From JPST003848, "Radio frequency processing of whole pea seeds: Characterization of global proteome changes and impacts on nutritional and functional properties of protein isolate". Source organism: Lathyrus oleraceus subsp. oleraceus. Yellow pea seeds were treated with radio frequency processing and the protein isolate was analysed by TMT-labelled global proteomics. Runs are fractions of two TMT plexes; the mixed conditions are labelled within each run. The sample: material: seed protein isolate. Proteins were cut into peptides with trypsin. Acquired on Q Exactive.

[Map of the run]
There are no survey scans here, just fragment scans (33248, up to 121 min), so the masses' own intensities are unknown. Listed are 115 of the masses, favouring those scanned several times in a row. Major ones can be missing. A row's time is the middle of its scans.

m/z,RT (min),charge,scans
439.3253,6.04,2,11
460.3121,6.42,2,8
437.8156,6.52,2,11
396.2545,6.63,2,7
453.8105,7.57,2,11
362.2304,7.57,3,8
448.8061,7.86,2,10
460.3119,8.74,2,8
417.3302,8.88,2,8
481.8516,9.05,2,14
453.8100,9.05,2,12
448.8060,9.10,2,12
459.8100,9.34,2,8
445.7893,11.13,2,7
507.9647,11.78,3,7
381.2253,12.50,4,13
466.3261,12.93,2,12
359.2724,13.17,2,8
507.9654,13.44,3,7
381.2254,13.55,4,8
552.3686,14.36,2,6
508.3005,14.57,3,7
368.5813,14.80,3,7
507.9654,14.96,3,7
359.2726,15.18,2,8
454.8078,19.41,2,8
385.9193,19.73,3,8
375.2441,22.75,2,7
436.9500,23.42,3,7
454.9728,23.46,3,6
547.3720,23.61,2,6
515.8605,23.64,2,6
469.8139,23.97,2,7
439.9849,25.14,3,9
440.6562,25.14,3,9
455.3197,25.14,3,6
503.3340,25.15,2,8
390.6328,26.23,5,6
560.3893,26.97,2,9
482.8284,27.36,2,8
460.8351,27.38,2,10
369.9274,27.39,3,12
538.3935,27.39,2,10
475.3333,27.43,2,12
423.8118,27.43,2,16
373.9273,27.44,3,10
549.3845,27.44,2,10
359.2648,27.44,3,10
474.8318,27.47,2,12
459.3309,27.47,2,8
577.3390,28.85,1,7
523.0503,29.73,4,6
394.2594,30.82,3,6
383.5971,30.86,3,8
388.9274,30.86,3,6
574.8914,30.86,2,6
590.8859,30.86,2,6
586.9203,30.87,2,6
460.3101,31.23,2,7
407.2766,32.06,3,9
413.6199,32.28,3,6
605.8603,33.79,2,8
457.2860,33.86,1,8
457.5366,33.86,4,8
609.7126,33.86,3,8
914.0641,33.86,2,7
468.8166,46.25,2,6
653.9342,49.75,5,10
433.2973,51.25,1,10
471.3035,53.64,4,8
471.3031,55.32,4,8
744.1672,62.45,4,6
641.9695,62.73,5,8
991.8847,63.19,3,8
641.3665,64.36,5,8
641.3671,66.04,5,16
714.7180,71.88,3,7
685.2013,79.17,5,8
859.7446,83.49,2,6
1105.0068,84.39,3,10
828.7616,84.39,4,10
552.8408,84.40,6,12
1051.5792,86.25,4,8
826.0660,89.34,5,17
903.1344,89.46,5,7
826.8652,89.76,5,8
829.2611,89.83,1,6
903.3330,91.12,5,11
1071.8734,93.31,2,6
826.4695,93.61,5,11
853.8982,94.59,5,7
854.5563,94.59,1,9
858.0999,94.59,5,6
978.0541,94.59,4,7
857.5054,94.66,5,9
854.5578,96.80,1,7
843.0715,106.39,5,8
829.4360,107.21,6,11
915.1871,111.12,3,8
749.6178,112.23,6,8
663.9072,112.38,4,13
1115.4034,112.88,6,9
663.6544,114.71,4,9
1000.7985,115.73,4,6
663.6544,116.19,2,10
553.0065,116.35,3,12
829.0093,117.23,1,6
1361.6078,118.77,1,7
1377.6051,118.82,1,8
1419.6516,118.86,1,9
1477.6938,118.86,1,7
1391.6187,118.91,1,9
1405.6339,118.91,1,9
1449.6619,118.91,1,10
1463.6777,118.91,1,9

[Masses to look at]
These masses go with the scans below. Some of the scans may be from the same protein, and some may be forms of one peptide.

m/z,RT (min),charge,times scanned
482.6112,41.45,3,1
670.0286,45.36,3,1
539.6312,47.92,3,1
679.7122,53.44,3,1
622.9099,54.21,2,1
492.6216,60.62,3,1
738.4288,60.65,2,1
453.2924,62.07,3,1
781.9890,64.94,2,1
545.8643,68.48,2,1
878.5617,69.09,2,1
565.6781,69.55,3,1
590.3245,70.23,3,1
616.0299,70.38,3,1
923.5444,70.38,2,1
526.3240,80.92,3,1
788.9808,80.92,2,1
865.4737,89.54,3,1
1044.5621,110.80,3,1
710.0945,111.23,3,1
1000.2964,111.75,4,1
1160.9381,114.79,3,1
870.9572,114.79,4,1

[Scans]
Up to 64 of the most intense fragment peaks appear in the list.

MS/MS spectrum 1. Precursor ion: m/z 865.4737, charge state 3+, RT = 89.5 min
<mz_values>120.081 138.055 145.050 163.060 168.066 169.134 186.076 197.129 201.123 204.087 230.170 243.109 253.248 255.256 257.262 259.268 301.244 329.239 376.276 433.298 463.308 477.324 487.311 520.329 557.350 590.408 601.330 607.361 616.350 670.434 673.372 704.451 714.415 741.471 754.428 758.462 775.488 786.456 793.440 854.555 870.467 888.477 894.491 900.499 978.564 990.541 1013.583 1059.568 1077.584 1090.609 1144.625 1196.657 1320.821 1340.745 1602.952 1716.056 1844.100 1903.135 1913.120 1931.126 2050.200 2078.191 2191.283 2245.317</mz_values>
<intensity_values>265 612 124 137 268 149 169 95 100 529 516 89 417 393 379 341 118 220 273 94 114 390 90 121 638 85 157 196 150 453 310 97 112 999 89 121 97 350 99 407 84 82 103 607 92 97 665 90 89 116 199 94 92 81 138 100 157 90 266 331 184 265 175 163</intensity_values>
Peak annotations: [(376.276, "y1"), (433.298, "y2"), (520.329, "y3"), (607.361, "y4"), (793.440, "y5"), (894.491, "y6"), (1090.609, "y8"), (601.330, "b4"), (714.415, "b5"), (888.477, "b7"), (870.467, "b7-H2O"), (120.081, "Imm-F"), (230.170, "tag ion")]
Putative peptide: [TMT6plex]-AWGGISSLQFDLPVTWSSGK[TMT6plex] - 90%
From: allantoinase (KIW84_015483, A0A9D5H0T8)

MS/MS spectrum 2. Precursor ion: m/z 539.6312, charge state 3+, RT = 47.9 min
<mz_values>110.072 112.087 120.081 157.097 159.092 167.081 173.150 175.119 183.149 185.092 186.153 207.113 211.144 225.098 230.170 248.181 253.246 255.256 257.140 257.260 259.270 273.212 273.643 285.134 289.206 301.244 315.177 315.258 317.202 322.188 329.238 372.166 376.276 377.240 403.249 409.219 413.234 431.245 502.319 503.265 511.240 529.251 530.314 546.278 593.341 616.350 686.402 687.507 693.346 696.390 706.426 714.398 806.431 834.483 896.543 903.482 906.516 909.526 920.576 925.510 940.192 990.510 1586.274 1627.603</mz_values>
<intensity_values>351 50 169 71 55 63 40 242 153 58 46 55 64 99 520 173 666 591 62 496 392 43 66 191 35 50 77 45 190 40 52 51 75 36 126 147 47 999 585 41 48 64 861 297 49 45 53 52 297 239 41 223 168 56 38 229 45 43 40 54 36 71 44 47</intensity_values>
Peak annotations: [(175.119, "y1"), (322.188, "y2"), (409.219, "y3"), (546.278, "y4"), (273.643, "y4^2"), (693.346, "y5"), (806.431, "y6"), (903.482, "y7"), (990.510, "y8"), (317.202, "b1"), (431.245, "b2"), (530.314, "b3"), (714.398, "b5"), (529.251, "y4-NH3"), (413.234, "b2-H2O"), (696.390, "b5-H2O"), (906.516, "b7-H2O"), (289.206, "a1"), (403.249, "a2"), (502.319, "a3"), (686.402, "a5"), (157.097, "int(PS-CO)"), (167.081, "int(PS-H2O)"), (183.149, "int(PL-CO)"), (185.092, "int(PS)"), (211.144, "int(PL)"), (225.098, "int(HS)"), (257.140, "int(FH-CO)"), (285.134, "int(FH)"), (372.166, "int(FHS)"), (110.072, "Imm-H"), (112.087, "Imm-R-NH3"), (120.081, "Imm-F"), (230.170, "tag ion")]
Putative peptide: [TMT6plex]-SNVPSPLFHSFR - 99%
From: SIT4 phosphatase-associated family protein (KIW84_057722, A0A9D4X3W2)

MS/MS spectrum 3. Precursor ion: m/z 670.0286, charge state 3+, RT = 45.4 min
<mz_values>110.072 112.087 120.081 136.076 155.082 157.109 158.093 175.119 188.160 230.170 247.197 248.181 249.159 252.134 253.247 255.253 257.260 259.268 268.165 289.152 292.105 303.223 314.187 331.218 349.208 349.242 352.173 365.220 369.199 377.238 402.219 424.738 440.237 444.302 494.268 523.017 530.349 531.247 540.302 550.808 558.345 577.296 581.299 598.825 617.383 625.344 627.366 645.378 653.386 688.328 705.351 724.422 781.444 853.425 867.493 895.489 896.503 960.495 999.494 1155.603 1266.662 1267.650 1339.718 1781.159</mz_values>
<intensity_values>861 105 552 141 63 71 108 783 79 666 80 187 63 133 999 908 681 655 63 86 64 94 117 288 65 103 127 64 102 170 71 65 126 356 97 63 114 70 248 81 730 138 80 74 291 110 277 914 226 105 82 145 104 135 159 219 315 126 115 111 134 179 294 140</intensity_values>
Peak annotations: [(175.119, "y1"), (369.199, "y3"), (440.237, "y4"), (577.296, "y5"), (289.152, "y5^2"), (705.351, "y6"), (999.494, "y8"), (331.218, "b1"), (444.302, "b2"), (558.345, "b3"), (645.378, "b4"), (896.503, "b7"), (157.109, "y1-H2O"), (158.093, "y1-NH3"), (352.173, "y3-NH3"), (688.328, "y6-NH3"), (627.366, "b4-H2O"), (724.422, "b5-H2O"), (303.223, "a1"), (530.349, "a3"), (617.383, "a4"), (155.082, "int(PG)"), (252.134, "int(PPG)"), (268.165, "int(PGL)"), (365.220, "int(PPGL)"), (110.072, "Imm-H"), (112.087, "Imm-R-NH3"), (120.081, "Imm-F"), (230.170, "tag ion")]
Putative peptide: [TMT6plex]-TINSPPGLFFQHAGHR - 99%
From: FVE (FVE, Q52ZH8)

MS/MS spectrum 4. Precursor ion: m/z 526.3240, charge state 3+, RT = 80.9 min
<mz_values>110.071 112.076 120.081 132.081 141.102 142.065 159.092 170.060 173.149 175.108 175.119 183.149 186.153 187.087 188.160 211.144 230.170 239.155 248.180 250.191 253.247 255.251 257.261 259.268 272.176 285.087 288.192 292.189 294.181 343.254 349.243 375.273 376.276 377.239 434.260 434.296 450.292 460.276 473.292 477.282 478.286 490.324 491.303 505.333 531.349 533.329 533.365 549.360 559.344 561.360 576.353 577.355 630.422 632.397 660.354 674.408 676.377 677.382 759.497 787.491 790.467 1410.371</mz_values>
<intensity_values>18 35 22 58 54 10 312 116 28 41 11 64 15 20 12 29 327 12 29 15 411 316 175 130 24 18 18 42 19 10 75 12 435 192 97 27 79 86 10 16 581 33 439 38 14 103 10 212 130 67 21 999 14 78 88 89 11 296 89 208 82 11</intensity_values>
Peak annotations: [(376.276, "y1"), (491.303, "y2"), (677.382, "y3"), (790.467, "y4"), (377.239, "b1"), (478.286, "b2"), (577.355, "b3"), (674.408, "b4"), (787.491, "b5"), (473.292, "y2-H2O"), (660.354, "y3-NH3"), (460.276, "b2-H2O"), (559.344, "b3-H2O"), (349.243, "a1"), (450.292, "a2"), (549.360, "a3"), (759.497, "a5"), (183.149, "int(PI-CO)"), (211.144, "int(PI)"), (120.081, "Imm-F"), (159.092, "Imm-W"), (230.170, "tag ion")]
Putative peptide: [TMT6plex]-FTVPILWDK[TMT6plex] - 99%
From: GST C-terminal domain-containing protein (KIW84_073358, A0A9D4ZX85)

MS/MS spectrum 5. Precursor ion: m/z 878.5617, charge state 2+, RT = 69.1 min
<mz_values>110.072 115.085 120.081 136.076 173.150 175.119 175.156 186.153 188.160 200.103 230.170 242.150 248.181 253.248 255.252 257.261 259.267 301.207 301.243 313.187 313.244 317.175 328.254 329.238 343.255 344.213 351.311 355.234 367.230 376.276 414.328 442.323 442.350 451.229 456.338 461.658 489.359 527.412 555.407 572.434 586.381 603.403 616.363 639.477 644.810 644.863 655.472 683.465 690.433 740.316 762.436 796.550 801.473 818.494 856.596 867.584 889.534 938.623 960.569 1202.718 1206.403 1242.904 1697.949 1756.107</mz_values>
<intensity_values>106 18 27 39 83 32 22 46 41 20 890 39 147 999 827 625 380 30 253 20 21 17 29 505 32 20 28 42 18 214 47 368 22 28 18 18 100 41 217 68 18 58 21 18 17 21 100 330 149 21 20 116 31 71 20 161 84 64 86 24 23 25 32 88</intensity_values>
Peak annotations: [(376.276, "y1"), (489.359, "y2"), (603.403, "y3"), (690.433, "y4"), (818.494, "y5"), (889.534, "y6"), (960.569, "y7"), (329.238, "b1"), (442.323, "b2"), (555.407, "b3"), (683.465, "b4"), (796.550, "b5"), (867.584, "b6"), (938.623, "b7"), (586.381, "y3-NH3"), (801.473, "y5-NH3"), (301.243, "a1"), (414.328, "a2"), (527.412, "a3"), (655.472, "a4"), (1756.107, "p"), (313.187, "int(QLA)"), (355.234, "int(ILQ)"), (230.170, "tag ion")]
Putative peptide: [TMT6plex]-VILQLAAQSNLK[TMT6plex] - 99%
From: aldehyde dehydrogenase (NAD(+)) (KIW84_043710, A0A9D5APG0)

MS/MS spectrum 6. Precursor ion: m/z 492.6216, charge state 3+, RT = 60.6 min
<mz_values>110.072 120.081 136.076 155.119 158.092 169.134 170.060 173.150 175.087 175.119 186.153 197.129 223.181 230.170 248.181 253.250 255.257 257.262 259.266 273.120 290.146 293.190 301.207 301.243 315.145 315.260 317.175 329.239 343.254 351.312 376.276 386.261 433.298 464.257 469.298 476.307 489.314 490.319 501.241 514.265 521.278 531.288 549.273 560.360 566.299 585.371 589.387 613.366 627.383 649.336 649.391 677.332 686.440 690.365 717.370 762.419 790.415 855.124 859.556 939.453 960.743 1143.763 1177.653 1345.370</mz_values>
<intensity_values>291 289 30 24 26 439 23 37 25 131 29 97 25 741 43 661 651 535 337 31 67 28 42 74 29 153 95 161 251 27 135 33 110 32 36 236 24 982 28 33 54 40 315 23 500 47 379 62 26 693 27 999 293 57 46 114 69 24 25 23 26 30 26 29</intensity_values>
Peak annotations: [(376.276, "y1"), (433.298, "y2"), (490.319, "y3"), (589.387, "y4"), (686.440, "y5"), (343.254, "b1"), (549.273, "b3"), (677.332, "b4"), (790.415, "b5"), (315.260, "a1"), (464.257, "a2"), (521.278, "a3"), (649.336, "a4"), (762.419, "a5"), (230.170, "tag ion")]
Putative peptide: [+229.1629]-LC[+45.9877]GQIPVGGK[+229.1629] - 90%
From: Leucine-rich repeat-containing N-terminal plant-type domain-containing protein (KIW84_031780, A0A9D4XRJ8)

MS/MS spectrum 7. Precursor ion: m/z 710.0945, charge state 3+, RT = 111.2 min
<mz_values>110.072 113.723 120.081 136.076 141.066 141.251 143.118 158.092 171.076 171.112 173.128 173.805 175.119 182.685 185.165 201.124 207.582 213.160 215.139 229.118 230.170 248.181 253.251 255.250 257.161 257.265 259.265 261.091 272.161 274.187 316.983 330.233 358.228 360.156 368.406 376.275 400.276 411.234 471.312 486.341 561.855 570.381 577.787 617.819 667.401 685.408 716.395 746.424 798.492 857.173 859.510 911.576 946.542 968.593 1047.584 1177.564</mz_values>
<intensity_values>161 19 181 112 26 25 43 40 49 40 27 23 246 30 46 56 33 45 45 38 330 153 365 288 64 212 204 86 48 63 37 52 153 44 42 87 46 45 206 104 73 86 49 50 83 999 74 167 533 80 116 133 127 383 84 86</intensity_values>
Peak annotations: [(175.119, "y1"), (274.187, "y2"), (486.341, "y4"), (746.424, "y6"), (859.510, "y7"), (946.542, "y8"), (1047.584, "y9"), (358.228, "b1"), (471.312, "b2"), (570.381, "b3"), (685.408, "b4"), (798.492, "b5"), (911.576, "b6"), (968.593, "b7"), (158.092, "y1-NH3"), (257.161, "y2-NH3"), (667.401, "b4-H2O"), (330.233, "a1"), (143.118, "int(IG-CO)"), (171.112, "int(IG)"), (173.128, "int(SI-CO)"), (185.165, "int(LV-CO)"), (201.124, "int(SI)"), (213.160, "int(LV)"), (215.139, "int(IT)"), (229.118, "int(DL)"), (261.091, "int(ME)"), (272.161, "int(GIT)"), (360.156, "int(MEV)"), (230.170, "tag ion")]
Putative peptide: [TMT6plex]-QLVDLIGITSIMEVLVR - 99%
From: SIT4 phosphatase-associated family protein (KIW84_057722, A0A9D4X3W2)

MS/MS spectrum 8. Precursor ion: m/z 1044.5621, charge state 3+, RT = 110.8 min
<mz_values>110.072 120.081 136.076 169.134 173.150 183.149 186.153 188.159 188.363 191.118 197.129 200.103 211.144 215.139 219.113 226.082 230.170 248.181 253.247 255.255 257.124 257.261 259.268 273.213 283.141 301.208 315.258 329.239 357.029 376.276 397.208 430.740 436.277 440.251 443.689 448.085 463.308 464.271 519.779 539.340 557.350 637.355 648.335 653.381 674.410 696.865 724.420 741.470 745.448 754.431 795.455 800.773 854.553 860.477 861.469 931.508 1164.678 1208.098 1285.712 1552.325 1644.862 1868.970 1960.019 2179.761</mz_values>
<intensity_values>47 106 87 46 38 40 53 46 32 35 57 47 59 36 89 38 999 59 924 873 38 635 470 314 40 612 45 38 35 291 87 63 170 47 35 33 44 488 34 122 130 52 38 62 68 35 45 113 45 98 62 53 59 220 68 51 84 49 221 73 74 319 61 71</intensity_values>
Peak annotations: [(376.276, "y1"), (539.340, "y2"), (653.381, "y3"), (724.420, "y4"), (795.455, "y5"), (1644.862, "y12"), (1960.019, "y15"), (301.208, "b1"), (464.271, "b2"), (674.410, "b4"), (745.448, "b5"), (860.477, "b6"), (931.508, "b7"), (1868.970, "b15"), (273.213, "a1"), (436.277, "a2"), (257.124, "int(AAN)"), (397.208, "int(PLAD)"), (136.076, "Imm-Y"), (230.170, "tag ion")]
Putative peptide: [TMT6plex]-AYPLADAQLTITIMDLVQQAANYK[TMT6plex] + a sodium ion in place of a proton (+21.982 Da) (site open) - 90%
From: RNA binding protein snu13 (KIW84_041349, A0A9D4XCE2)

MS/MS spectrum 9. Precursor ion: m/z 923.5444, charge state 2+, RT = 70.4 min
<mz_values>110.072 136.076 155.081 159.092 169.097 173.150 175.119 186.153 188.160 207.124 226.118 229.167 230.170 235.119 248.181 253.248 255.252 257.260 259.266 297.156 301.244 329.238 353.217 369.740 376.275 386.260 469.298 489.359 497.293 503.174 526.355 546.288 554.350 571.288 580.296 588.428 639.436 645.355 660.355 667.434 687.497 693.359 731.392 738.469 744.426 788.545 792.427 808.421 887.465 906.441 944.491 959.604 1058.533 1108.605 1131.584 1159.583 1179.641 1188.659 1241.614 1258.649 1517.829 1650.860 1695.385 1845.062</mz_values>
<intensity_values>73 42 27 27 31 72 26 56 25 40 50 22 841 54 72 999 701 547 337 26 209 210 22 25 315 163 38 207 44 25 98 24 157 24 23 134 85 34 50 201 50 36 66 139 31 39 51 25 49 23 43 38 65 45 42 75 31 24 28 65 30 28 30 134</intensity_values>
Peak annotations: [(376.275, "y1"), (489.359, "y2"), (588.428, "y3"), (687.497, "y4"), (788.545, "y5"), (959.604, "y7"), (1108.605, "y8"), (1179.641, "y9"), (1517.829, "y13"), (329.238, "b1"), (386.260, "b2"), (554.350, "b4"), (667.434, "b5"), (738.469, "b6"), (887.465, "b7"), (944.491, "b8"), (1058.533, "b9"), (1159.583, "b10"), (1258.649, "b11"), (546.288, "y8-NH3^2"), (1241.614, "b11-NH3"), (301.244, "a1"), (526.355, "a4"), (639.436, "a5"), (1131.584, "a10"), (226.118, "int(GPA)"), (353.217, "int(PALA)"), (230.170, "tag ion")]
Putative peptide: [+229.1629]-VGPALAC[+45.9877]GNTVVLK[+229.1629] - 90%
From: aldehyde dehydrogenase (NAD(+)) (KIW84_043710, A0A9D5APG0)

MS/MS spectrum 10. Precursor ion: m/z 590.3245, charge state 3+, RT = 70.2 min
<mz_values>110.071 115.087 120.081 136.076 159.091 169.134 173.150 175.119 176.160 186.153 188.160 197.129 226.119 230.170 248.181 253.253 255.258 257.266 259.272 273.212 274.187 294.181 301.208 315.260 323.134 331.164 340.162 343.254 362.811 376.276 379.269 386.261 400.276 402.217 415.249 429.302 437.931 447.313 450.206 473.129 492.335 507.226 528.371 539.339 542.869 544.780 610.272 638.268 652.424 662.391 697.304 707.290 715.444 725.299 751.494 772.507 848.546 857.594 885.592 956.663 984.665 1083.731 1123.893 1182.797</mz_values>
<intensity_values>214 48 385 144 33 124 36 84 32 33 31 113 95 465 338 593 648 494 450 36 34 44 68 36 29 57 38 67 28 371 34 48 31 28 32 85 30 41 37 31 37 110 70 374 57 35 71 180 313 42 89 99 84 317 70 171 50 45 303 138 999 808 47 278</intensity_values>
Peak annotations: [(376.276, "y1"), (539.339, "y2"), (652.424, "y3"), (751.494, "y4"), (848.546, "y5"), (301.208, "b1"), (450.206, "b2"), (507.226, "b3"), (638.268, "b4"), (725.299, "b5"), (707.290, "b5-H2O"), (273.212, "a1"), (610.272, "a4"), (697.304, "a5"), (294.181, "int(VPP)"), (136.076, "Imm-Y"), (230.170, "tag ion")]
Putative peptide: [+229.1629]-AC[+45.9877]GMSVPPVIYK[+229.1629] - 90%
From: DEK-C domain-containing protein (KIW84_053876, A0A9D4WU77)

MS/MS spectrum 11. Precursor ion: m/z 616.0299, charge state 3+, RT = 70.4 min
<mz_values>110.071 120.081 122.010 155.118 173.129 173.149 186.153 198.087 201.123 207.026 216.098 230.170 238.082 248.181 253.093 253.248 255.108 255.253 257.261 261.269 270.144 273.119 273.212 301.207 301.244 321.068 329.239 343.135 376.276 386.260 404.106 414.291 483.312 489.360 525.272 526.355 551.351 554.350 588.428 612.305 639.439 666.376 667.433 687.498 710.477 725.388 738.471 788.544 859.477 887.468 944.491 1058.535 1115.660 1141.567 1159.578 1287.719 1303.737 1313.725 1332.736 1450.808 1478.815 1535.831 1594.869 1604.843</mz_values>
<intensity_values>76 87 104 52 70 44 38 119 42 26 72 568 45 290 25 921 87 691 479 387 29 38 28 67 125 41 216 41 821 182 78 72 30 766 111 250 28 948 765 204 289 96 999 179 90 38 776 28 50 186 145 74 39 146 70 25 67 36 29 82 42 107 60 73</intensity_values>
The same neutral mass as scan 9, in a different charge state and at about the same time. The peaks in common include scan 9's b8, b9, b10, y1, y2, y3, y4 and y5.
Peak annotations: [(376.276, "y1"), (489.360, "y2"), (588.428, "y3"), (687.498, "y4"), (788.544, "y5"), (329.239, "b1"), (386.260, "b2"), (483.312, "b3"), (554.350, "b4"), (667.433, "b5"), (738.471, "b6"), (887.468, "b7"), (944.491, "b8"), (1058.535, "b9"), (1159.578, "b10"), (1141.567, "b10-H2O"), (301.244, "a1"), (526.355, "a4"), (639.439, "a5"), (710.477, "a6"), (859.477, "a7"), (173.129, "int(TV-CO)"), (198.087, "int(NT-H2O)"), (201.123, "int(TV)"), (207.026, "int(C[+45.9877]G)"), (216.098, "int(NT)"), (255.108, "int(GNT-H2O)"), (273.119, "int(GNT)"), (321.068, "int(C[+45.9877]GN)"), (230.170, "tag ion")]
Putative peptide: [+229.1629]-VGPALAC[+45.9877]GNTVVLK[+229.1629] - 90%
From: aldehyde dehydrogenase (NAD(+)) (KIW84_043710, A0A9D5APG0)

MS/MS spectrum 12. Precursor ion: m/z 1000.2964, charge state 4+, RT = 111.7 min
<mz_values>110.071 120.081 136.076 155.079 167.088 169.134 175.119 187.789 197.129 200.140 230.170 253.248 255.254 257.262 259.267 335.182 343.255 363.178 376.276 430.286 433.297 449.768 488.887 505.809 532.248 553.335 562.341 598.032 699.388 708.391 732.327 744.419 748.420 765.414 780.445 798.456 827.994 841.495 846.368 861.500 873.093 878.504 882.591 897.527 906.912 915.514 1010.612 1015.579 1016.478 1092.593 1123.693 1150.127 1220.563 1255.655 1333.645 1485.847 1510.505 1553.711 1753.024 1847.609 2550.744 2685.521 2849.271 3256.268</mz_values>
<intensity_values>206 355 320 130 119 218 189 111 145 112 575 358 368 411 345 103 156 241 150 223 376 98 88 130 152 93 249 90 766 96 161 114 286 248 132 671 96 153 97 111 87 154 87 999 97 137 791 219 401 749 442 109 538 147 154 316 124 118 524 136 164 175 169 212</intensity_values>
Peak annotations: -
Putative peptide: unidentified

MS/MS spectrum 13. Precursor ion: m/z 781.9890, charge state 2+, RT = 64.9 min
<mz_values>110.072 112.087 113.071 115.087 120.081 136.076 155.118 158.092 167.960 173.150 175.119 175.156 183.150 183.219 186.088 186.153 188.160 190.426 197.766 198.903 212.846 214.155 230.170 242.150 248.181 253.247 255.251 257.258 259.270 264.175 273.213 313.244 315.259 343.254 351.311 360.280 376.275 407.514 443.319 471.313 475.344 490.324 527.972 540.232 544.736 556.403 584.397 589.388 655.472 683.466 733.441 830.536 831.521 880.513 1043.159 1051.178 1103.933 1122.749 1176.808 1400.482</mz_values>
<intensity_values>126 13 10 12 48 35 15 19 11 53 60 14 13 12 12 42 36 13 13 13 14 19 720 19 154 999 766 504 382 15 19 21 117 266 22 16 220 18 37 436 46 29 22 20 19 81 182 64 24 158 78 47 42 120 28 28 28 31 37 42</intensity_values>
Peak annotations: [(376.275, "y1"), (475.344, "y2"), (589.388, "y3"), (733.441, "y5"), (880.513, "y6"), (343.254, "b1"), (471.313, "b2"), (584.397, "b3"), (683.466, "b4"), (830.536, "b5"), (315.259, "a1"), (443.319, "a2"), (556.403, "a3"), (655.472, "a4"), (120.081, "Imm-F"), (230.170, "tag ion")]
Putative peptide: [TMT6plex]-LQIVFGSNVK[TMT6plex] - 99%
From: Aminotransferase class I/classII large domain-containing protein (KIW84_072703, A0A9D4ZXV3)

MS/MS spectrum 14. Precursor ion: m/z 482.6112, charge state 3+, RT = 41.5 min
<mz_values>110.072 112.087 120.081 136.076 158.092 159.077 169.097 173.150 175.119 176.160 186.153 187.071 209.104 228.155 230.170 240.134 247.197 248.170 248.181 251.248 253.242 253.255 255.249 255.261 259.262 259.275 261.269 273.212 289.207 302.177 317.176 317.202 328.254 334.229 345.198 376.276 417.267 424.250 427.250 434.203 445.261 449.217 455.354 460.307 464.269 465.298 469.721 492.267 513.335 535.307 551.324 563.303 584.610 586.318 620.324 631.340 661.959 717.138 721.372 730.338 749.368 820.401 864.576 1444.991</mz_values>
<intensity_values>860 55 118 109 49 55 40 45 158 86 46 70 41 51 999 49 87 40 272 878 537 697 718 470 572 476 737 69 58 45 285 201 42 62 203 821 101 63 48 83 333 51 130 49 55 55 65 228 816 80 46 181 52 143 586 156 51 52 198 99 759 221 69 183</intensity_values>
Peak annotations: [(376.276, "y1"), (513.335, "y2"), (345.198, "b1"), (492.267, "b2"), (563.303, "b3"), (620.324, "b4"), (749.368, "b5"), (820.401, "b6"), (317.202, "a1"), (464.269, "a2"), (535.307, "a3"), (721.372, "a5"), (110.072, "Imm-H"), (120.081, "Imm-F"), (230.170, "tag ion")]
Putative peptide: [TMT6plex]-DFAGEALHK[TMT6plex] - 99%
From: Uncharacterized protein (KIW84_040763, A0A9D5AKI1)

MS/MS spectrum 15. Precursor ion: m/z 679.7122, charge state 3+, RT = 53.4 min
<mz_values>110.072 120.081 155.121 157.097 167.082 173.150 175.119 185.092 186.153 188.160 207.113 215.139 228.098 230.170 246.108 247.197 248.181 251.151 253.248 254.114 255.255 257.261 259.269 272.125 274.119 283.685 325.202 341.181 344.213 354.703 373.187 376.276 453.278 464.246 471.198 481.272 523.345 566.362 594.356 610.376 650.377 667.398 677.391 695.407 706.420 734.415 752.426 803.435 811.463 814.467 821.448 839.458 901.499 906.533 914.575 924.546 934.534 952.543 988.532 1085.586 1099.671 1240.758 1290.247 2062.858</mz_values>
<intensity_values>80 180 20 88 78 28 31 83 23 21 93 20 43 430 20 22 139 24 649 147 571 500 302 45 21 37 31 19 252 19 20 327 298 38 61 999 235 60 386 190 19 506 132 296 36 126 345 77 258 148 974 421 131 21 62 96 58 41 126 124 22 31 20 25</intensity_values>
Peak annotations: [(376.276, "y1"), (523.345, "y2"), (610.376, "y3"), (667.398, "y4"), (814.467, "y5"), (901.499, "y6"), (988.532, "y7"), (1085.586, "y8"), (344.213, "b1"), (481.272, "b2"), (594.356, "b3"), (695.407, "b4"), (752.426, "b5"), (839.458, "b6"), (952.543, "b7"), (650.377, "y4-NH3"), (464.246, "b2-NH3"), (677.391, "b4-H2O"), (734.415, "b5-H2O"), (821.448, "b6-H2O"), (934.534, "b7-H2O"), (453.278, "a2"), (566.362, "a3"), (811.463, "a6"), (924.546, "a7"), (157.097, "int(PS-CO)"), (167.082, "int(PS-H2O)"), (185.092, "int(PS)"), (215.139, "int(LT)"), (228.098, "int(TGS-H2O)"), (246.108, "int(TGS)"), (251.151, "int(HL)"), (254.114, "int(PSS-H2O)"), (272.125, "int(PSS)"), (110.072, "Imm-H"), (120.081, "Imm-F"), (230.170, "tag ion")]
Putative peptide: [TMT6plex]-NHLTGSIPSSFGSFK[TMT6plex] - 99%
From: Leucine-rich repeat-containing N-terminal plant-type domain-containing protein (KIW84_031780, A0A9D4XRJ8)

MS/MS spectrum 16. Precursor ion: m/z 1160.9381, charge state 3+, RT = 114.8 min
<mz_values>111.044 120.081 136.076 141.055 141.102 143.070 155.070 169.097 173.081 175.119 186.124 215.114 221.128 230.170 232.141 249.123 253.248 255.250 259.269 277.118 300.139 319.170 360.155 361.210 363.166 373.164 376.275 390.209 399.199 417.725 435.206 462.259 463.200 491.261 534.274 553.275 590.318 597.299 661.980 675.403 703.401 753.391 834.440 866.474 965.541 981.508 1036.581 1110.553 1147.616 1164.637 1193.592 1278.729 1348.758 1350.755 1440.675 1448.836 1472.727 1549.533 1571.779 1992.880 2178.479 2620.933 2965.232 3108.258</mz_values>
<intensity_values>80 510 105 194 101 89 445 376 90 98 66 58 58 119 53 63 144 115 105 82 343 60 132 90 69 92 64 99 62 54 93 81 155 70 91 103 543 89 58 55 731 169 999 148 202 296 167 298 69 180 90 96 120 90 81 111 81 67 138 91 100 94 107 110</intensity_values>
Peak annotations: [(175.119, "y1"), (232.141, "y2"), (319.170, "y3"), (390.209, "y4"), (553.275, "y5"), (753.391, "y7"), (866.474, "y8"), (965.541, "y9"), (1036.581, "y10"), (1164.637, "y11"), (1348.758, "y13"), (361.210, "b1"), (462.259, "b2"), (590.318, "b3"), (703.401, "b4"), (834.440, "b5"), (981.508, "b6"), (1110.553, "b7"), (1472.727, "b10"), (1571.779, "b11"), (215.114, "y2-NH3"), (1147.616, "y11-NH3"), (1193.592, "b8-H2O"), (675.403, "a4"), (141.102, "int(PA-CO)"), (169.097, "int(PA)"), (221.128, "int(TF-CO)"), (249.123, "int(TF)"), (277.118, "int(FE)"), (300.139, "int(PAM)"), (363.166, "int(TFN)"), (463.200, "int(PAMY)"), (120.081, "Imm-F"), (136.076, "Imm-Y"), (230.170, "tag ion")]
Putative peptide: [TMT6plex]-MTQIMFETFNVPAMYVAIQAVLSLYASGR - 99%
From: Actin-1 (P30164)

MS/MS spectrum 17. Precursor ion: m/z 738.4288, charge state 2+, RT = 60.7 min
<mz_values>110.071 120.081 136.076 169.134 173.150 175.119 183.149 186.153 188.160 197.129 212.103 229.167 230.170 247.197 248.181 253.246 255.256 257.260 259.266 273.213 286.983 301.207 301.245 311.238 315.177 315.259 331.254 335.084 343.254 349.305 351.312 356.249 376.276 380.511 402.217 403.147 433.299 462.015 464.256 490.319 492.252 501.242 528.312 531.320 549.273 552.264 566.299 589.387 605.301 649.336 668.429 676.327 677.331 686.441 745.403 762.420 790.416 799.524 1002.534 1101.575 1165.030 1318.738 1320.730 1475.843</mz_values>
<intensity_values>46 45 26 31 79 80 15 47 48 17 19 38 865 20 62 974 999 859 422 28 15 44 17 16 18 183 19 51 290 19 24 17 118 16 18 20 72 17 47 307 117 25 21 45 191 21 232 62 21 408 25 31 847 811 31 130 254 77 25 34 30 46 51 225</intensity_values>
Same neutral mass as scan 6, in a different charge state and at about the same time. The peaks in common include scan 6's b3, b4, b5, y1, y2, y3, y4 and y5.
Peak annotations: [(376.276, "y1"), (433.299, "y2"), (490.319, "y3"), (589.387, "y4"), (686.441, "y5"), (799.524, "y6"), (343.254, "b1"), (492.252, "b2"), (549.273, "b3"), (677.331, "b4"), (790.416, "b5"), (315.259, "a1"), (464.256, "a2"), (649.336, "a4"), (762.420, "a5"), (1475.843, "p"), (335.084, "int(C[+45.9877]GQ)"), (230.170, "tag ion")]
Putative peptide: [+229.1629]-LC[+45.9877]GQIPVGGK[+229.1629] - 90%
From: Leucine-rich repeat-containing N-terminal plant-type domain-containing protein (KIW84_031780, A0A9D4XRJ8)

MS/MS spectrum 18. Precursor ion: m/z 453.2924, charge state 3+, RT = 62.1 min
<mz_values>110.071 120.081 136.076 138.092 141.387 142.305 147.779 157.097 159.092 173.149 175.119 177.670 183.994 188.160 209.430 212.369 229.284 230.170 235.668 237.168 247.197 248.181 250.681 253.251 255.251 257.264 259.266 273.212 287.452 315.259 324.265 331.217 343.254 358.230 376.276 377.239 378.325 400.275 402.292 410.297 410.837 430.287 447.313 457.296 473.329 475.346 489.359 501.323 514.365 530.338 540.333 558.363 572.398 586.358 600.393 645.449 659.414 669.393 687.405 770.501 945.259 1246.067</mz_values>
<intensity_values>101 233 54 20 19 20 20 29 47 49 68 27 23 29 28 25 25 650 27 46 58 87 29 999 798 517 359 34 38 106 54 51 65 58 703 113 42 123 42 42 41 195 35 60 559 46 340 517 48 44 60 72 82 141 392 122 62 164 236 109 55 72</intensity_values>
Peak annotations: [(376.276, "y1"), (473.329, "y2"), (237.168, "y2^2"), (572.398, "y3"), (343.254, "b1"), (400.275, "b2"), (586.358, "b3"), (687.405, "b4"), (669.393, "b4-H2O"), (315.259, "a1"), (558.363, "a3"), (159.092, "Imm-W"), (230.170, "tag ion")]
Putative peptide: [TMT6plex]-LGWTVVPK[TMT6plex] - 99%
From: Aminotransferase class I/classII large domain-containing protein (KIW84_072703, A0A9D4ZXV3)

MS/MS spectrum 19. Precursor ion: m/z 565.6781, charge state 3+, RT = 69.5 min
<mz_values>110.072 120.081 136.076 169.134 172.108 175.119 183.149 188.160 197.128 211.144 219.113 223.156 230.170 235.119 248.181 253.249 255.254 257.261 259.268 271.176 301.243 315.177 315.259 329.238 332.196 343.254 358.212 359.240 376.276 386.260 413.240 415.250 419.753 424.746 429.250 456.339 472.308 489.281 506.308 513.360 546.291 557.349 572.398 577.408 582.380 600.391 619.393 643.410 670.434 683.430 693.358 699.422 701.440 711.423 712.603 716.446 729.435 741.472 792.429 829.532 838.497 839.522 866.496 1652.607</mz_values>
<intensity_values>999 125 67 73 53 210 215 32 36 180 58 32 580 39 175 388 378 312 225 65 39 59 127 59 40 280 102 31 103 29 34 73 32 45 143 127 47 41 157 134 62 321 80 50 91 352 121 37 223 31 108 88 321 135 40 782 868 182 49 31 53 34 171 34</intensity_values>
Peak annotations: [(175.119, "y1"), (359.240, "y3"), (506.308, "y4"), (619.393, "y5"), (716.446, "y6"), (829.532, "y7"), (343.254, "b1"), (456.339, "b2"), (513.360, "b3"), (600.391, "b4"), (729.435, "b5"), (866.496, "b6"), (271.176, "y2-NH3"), (489.281, "y4-NH3"), (699.422, "y6-NH3"), (582.380, "b4-H2O"), (711.423, "b5-H2O"), (424.746, "b6-H2O^2"), (315.259, "a1"), (572.398, "a4"), (701.440, "a5"), (838.497, "a6"), (183.149, "int(LP-CO)"), (211.144, "int(LP)"), (219.113, "int(FA)"), (332.196, "int(IFA)"), (358.212, "int(PIF)"), (429.250, "int(PIFA)"), (110.072, "Imm-H"), (120.081, "Imm-F"), (230.170, "tag ion")]
Putative peptide: [TMT6plex]-ILGSEHLPIFALR - 99%
From: K Homology domain-containing protein (KIW84_050321, A0A9D4WH47)

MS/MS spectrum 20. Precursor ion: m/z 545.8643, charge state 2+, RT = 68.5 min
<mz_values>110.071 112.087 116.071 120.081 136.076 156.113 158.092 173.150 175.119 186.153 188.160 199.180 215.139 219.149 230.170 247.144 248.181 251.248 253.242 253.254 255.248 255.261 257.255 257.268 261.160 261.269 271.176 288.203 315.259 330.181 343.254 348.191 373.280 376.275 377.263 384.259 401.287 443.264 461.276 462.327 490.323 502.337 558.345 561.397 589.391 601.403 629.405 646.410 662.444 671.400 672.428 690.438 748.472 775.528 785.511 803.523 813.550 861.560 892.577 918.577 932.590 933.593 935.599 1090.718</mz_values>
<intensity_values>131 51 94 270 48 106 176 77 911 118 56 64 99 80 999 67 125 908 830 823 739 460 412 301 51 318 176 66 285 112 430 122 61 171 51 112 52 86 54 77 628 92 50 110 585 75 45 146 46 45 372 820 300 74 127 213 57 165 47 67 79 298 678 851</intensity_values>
Peak annotations: [(175.119, "y1"), (288.203, "y2"), (401.287, "y3"), (502.337, "y4"), (601.403, "y5"), (748.472, "y6"), (343.254, "b1"), (490.323, "b2"), (589.391, "b3"), (690.438, "b4"), (803.523, "b5"), (158.092, "y1-NH3"), (271.176, "y2-NH3"), (384.259, "y3-NH3"), (672.428, "b4-H2O"), (785.511, "b5-H2O"), (315.259, "a1"), (462.327, "a2"), (561.397, "a3"), (662.444, "a4"), (775.528, "a5"), (1090.718, "p"), (330.181, "int(FVT-H2O)"), (348.191, "int(FVT)"), (461.276, "int(FVTL)"), (112.087, "Imm-R-NH3"), (120.081, "Imm-F"), (230.170, "tag ion")]
Putative peptide: [TMT6plex]-LFVTLIR - 99%
From: GST C-terminal domain-containing protein (KIW84_073358, A0A9D4ZX85)

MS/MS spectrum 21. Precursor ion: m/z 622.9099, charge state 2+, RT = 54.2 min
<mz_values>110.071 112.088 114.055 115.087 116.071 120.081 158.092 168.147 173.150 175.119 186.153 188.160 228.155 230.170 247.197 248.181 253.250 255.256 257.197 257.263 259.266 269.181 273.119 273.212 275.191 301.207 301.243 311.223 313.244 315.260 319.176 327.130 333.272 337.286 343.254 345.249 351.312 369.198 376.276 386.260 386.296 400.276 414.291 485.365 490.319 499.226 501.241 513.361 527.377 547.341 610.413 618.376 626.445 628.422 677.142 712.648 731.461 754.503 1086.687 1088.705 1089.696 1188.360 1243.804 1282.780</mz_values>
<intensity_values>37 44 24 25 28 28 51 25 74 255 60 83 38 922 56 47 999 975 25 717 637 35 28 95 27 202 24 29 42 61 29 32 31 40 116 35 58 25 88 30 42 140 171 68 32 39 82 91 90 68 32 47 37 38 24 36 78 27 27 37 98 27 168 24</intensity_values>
Peak annotations: [(376.276, "y1"), (490.319, "y2"), (547.341, "y3"), (618.376, "y4"), (731.461, "y5"), (343.254, "b1"), (400.276, "b2"), (513.361, "b3"), (626.445, "b4"), (754.503, "b6"), (315.260, "a1"), (485.365, "a3"), (230.170, "tag ion")]
Putative peptide: [TMT6plex]-LGILAGNK[TMT6plex] isolated at M+1 - 90%
From: Protein kinase domain-containing protein (KIW84_060781, A0A9D4W3U7)

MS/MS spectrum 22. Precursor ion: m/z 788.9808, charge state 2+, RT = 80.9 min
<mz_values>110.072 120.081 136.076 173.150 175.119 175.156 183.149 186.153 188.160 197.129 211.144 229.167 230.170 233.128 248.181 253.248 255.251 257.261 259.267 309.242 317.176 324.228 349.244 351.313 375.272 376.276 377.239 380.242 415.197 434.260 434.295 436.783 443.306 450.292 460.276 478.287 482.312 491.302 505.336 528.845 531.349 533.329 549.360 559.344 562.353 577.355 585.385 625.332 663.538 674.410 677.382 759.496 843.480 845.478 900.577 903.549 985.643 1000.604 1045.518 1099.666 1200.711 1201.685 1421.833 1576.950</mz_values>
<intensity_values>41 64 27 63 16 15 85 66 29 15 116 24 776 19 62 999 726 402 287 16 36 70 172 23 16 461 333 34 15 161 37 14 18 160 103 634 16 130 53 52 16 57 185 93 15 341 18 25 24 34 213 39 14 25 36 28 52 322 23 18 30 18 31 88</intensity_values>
Same neutral mass as scan 4, in a different charge state and at about the same time. Shared peaks include scan 4's b1, b2, b3, b4, y1, y2 and y3.
Peak annotations: [(376.276, "y1"), (491.302, "y2"), (677.382, "y3"), (903.549, "y5"), (1000.604, "y6"), (1099.666, "y7"), (1200.711, "y8"), (377.239, "b1"), (478.287, "b2"), (577.355, "b3"), (674.410, "b4"), (900.577, "b6"), (1201.685, "b8"), (460.276, "b2-H2O"), (559.344, "b3-H2O"), (349.244, "a1"), (450.292, "a2"), (549.360, "a3"), (1576.950, "p"), (183.149, "int(PI-CO)"), (197.129, "int(VP)"), (211.144, "int(PI)"), (324.228, "int(PIL)"), (415.197, "int(LWD)"), (625.332, "int(PILWD)"), (120.081, "Imm-F"), (230.170, "tag ion")]
Putative peptide: [TMT6plex]-FTVPILWDK[TMT6plex] - 99%
From: GST C-terminal domain-containing protein (KIW84_073358, A0A9D4ZX85)

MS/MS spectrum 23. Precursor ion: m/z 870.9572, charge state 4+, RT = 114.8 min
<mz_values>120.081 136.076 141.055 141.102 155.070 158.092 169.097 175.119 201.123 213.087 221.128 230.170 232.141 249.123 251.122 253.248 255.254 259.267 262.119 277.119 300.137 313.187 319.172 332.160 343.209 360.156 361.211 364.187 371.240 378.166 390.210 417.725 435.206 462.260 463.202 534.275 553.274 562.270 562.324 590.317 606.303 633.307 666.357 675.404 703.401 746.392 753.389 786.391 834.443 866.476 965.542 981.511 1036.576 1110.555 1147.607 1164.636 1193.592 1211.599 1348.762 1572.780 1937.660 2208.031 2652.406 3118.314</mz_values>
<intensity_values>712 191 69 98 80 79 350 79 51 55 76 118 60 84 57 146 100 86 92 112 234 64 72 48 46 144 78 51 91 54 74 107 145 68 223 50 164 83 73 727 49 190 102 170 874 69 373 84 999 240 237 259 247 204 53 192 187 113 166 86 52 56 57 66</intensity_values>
The same neutral mass as scan 16, in a different charge state and at about the same time. Shared peaks include scan 16's y4, y5, y7, y8, y9, y10, y11 and y13.
Peak annotations: [(175.119, "y1"), (232.141, "y2"), (319.172, "y3"), (390.210, "y4"), (553.274, "y5"), (666.357, "y6"), (753.389, "y7"), (866.476, "y8"), (965.542, "y9"), (1036.576, "y10"), (1164.636, "y11"), (1348.762, "y13"), (361.211, "b1"), (462.260, "b2"), (590.317, "b3"), (703.401, "b4"), (834.443, "b5"), (981.511, "b6"), (1110.555, "b7"), (1211.599, "b8"), (158.092, "y1-NH3"), (1147.607, "y11-NH3"), (1193.592, "b8-H2O"), (562.324, "a3"), (675.404, "a4"), (141.102, "int(PA-CO)"), (169.097, "int(PA)"), (201.123, "int(LS)"), (221.128, "int(TF-CO)"), (249.123, "int(TF)"), (262.119, "int(FN)"), (277.119, "int(FE)"), (300.137, "int(PAM)"), (313.187, "int(AIQ)"), (360.156, "int(FET-H2O)"), (364.187, "int(SLY)"), (378.166, "int(FET)"), (463.202, "int(PAMY)"), (562.270, "int(PAMYV)"), (633.307, "int(PAMYVA)"), (120.081, "Imm-F"), (136.076, "Imm-Y"), (230.170, "tag ion")]
Putative peptide: [TMT6plex]-MTQIMFETFNVPAMYVAIQAVLSLYASGR - 99%
From: Actin-1 (P30164)

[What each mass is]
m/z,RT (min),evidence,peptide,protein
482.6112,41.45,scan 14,[TMT6plex]-DFAGEALHK[TMT6plex],Uncharacterized protein (A0A9D5AKI1)
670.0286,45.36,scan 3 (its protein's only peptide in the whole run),[TMT6plex]-TINSPPGLFFQHAGHR,FVE (rests on one peptide)
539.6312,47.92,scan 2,[TMT6plex]-SNVPSPLFHSFR,SIT4 phosphatase-associated family protein (A0A9D4X3W2)
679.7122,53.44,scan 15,[TMT6plex]-NHLTGSIPSSFGSFK[TMT6plex],Leucine-rich repeat-containing N-terminal plant-type domain-containing protein (A0A9D4XRJ8)
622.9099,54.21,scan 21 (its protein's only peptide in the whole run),[TMT6plex]-LGILAGNK[TMT6plex] isolated at M+1,Protein kinase domain-containing protein (A0A9D4W3U7) (rests on one peptide)
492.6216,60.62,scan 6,[+229.1629]-LC[+45.9877]GQIPVGGK[+229.1629],Leucine-rich repeat-containing N-terminal plant-type domain-containing protein (A0A9D4XRJ8)
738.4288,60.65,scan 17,[+229.1629]-LC[+45.9877]GQIPVGGK[+229.1629],Leucine-rich repeat-containing N-terminal plant-type domain-containing protein (A0A9D4XRJ8)
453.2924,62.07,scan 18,[TMT6plex]-LGWTVVPK[TMT6plex],Aminotransferase class I/classII large domain-containing protein (A0A9D4ZXV3)
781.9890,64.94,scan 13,[TMT6plex]-LQIVFGSNVK[TMT6plex],Aminotransferase class I/classII large domain-containing protein (A0A9D4ZXV3)
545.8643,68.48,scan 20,[TMT6plex]-LFVTLIR,GST C-terminal domain-containing protein (A0A9D4ZX85)
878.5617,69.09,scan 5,[TMT6plex]-VILQLAAQSNLK[TMT6plex],aldehyde dehydrogenase (NAD(+)) (A0A9D5APG0)
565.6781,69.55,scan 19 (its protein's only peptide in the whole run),[TMT6plex]-ILGSEHLPIFALR,K Homology domain-containing protein (A0A9D4WH47) (rests on one peptide)
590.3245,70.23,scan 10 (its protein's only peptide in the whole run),[+229.1629]-AC[+45.9877]GMSVPPVIYK[+229.1629],DEK-C domain-containing protein (A0A9D4WU77) (rests on one peptide)
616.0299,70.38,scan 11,[+229.1629]-VGPALAC[+45.9877]GNTVVLK[+229.1629],aldehyde dehydrogenase (NAD(+)) (A0A9D5APG0)
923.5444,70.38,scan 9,[+229.1629]-VGPALAC[+45.9877]GNTVVLK[+229.1629],aldehyde dehydrogenase (NAD(+)) (A0A9D5APG0)
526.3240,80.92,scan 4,[TMT6plex]-FTVPILWDK[TMT6plex],GST C-terminal domain-containing protein (A0A9D4ZX85)
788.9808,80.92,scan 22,[TMT6plex]-FTVPILWDK[TMT6plex],GST C-terminal domain-containing protein (A0A9D4ZX85)
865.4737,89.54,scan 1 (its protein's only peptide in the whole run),[TMT6plex]-AWGGISSLQFDLPVTWSSGK[TMT6plex],allantoinase (A0A9D5H0T8) (rests on one peptide)
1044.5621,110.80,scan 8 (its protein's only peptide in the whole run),[TMT6plex]-AYPLADAQLTITIMDLVQQAANYK[TMT6plex] + a sodium ion in place of a proton (+21.982 Da) (site open),RNA binding protein snu13 (A0A9D4XCE2) (rests on one peptide)
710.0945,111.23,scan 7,[TMT6plex]-QLVDLIGITSIMEVLVR,SIT4 phosphatase-associated family protein (A0A9D4X3W2)
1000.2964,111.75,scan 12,unlabelled,-
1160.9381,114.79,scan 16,[TMT6plex]-MTQIMFETFNVPAMYVAIQAVLSLYASGR,Actin-1 (P30164)
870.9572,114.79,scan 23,[TMT6plex]-MTQIMFETFNVPAMYVAIQAVLSLYASGR,Actin-1 (P30164)

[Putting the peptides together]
- Scans 2 and 7: 2 peptides of SIT4 phosphatase-associated family protein (KIW84_057722, A0A9D4X3W2). These scans cover residues 223-239 and 341-352 of its 921 residues.
- Scans 4, 20 and 22: 2 peptides of GST C-terminal domain-containing protein (KIW84_073358, A0A9D4ZX85). These scans cover residues 158-166 and 270-276 of its 356 residues.
- Scans 5, 9 and 11: 2 peptides of aldehyde dehydrogenase (NAD(+)) (KIW84_043710, A0A9D5APG0). These scans cover residues 219-232 and 292-303 of its 541 residues.
- Scans 6, 15 and 17: 2 peptides of Leucine-rich repeat-containing N-terminal plant-type domain-containing protein (KIW84_031780, A0A9D4XRJ8). These scans cover residues 179-193 and 300-309 of its 333 residues.
- Scans 13 and 18: 2 peptides of Aminotransferase class I/classII large domain-containing protein (KIW84_072703, A0A9D4ZXV3). These scans cover residues 179-188 and 323-330 of its 470 residues.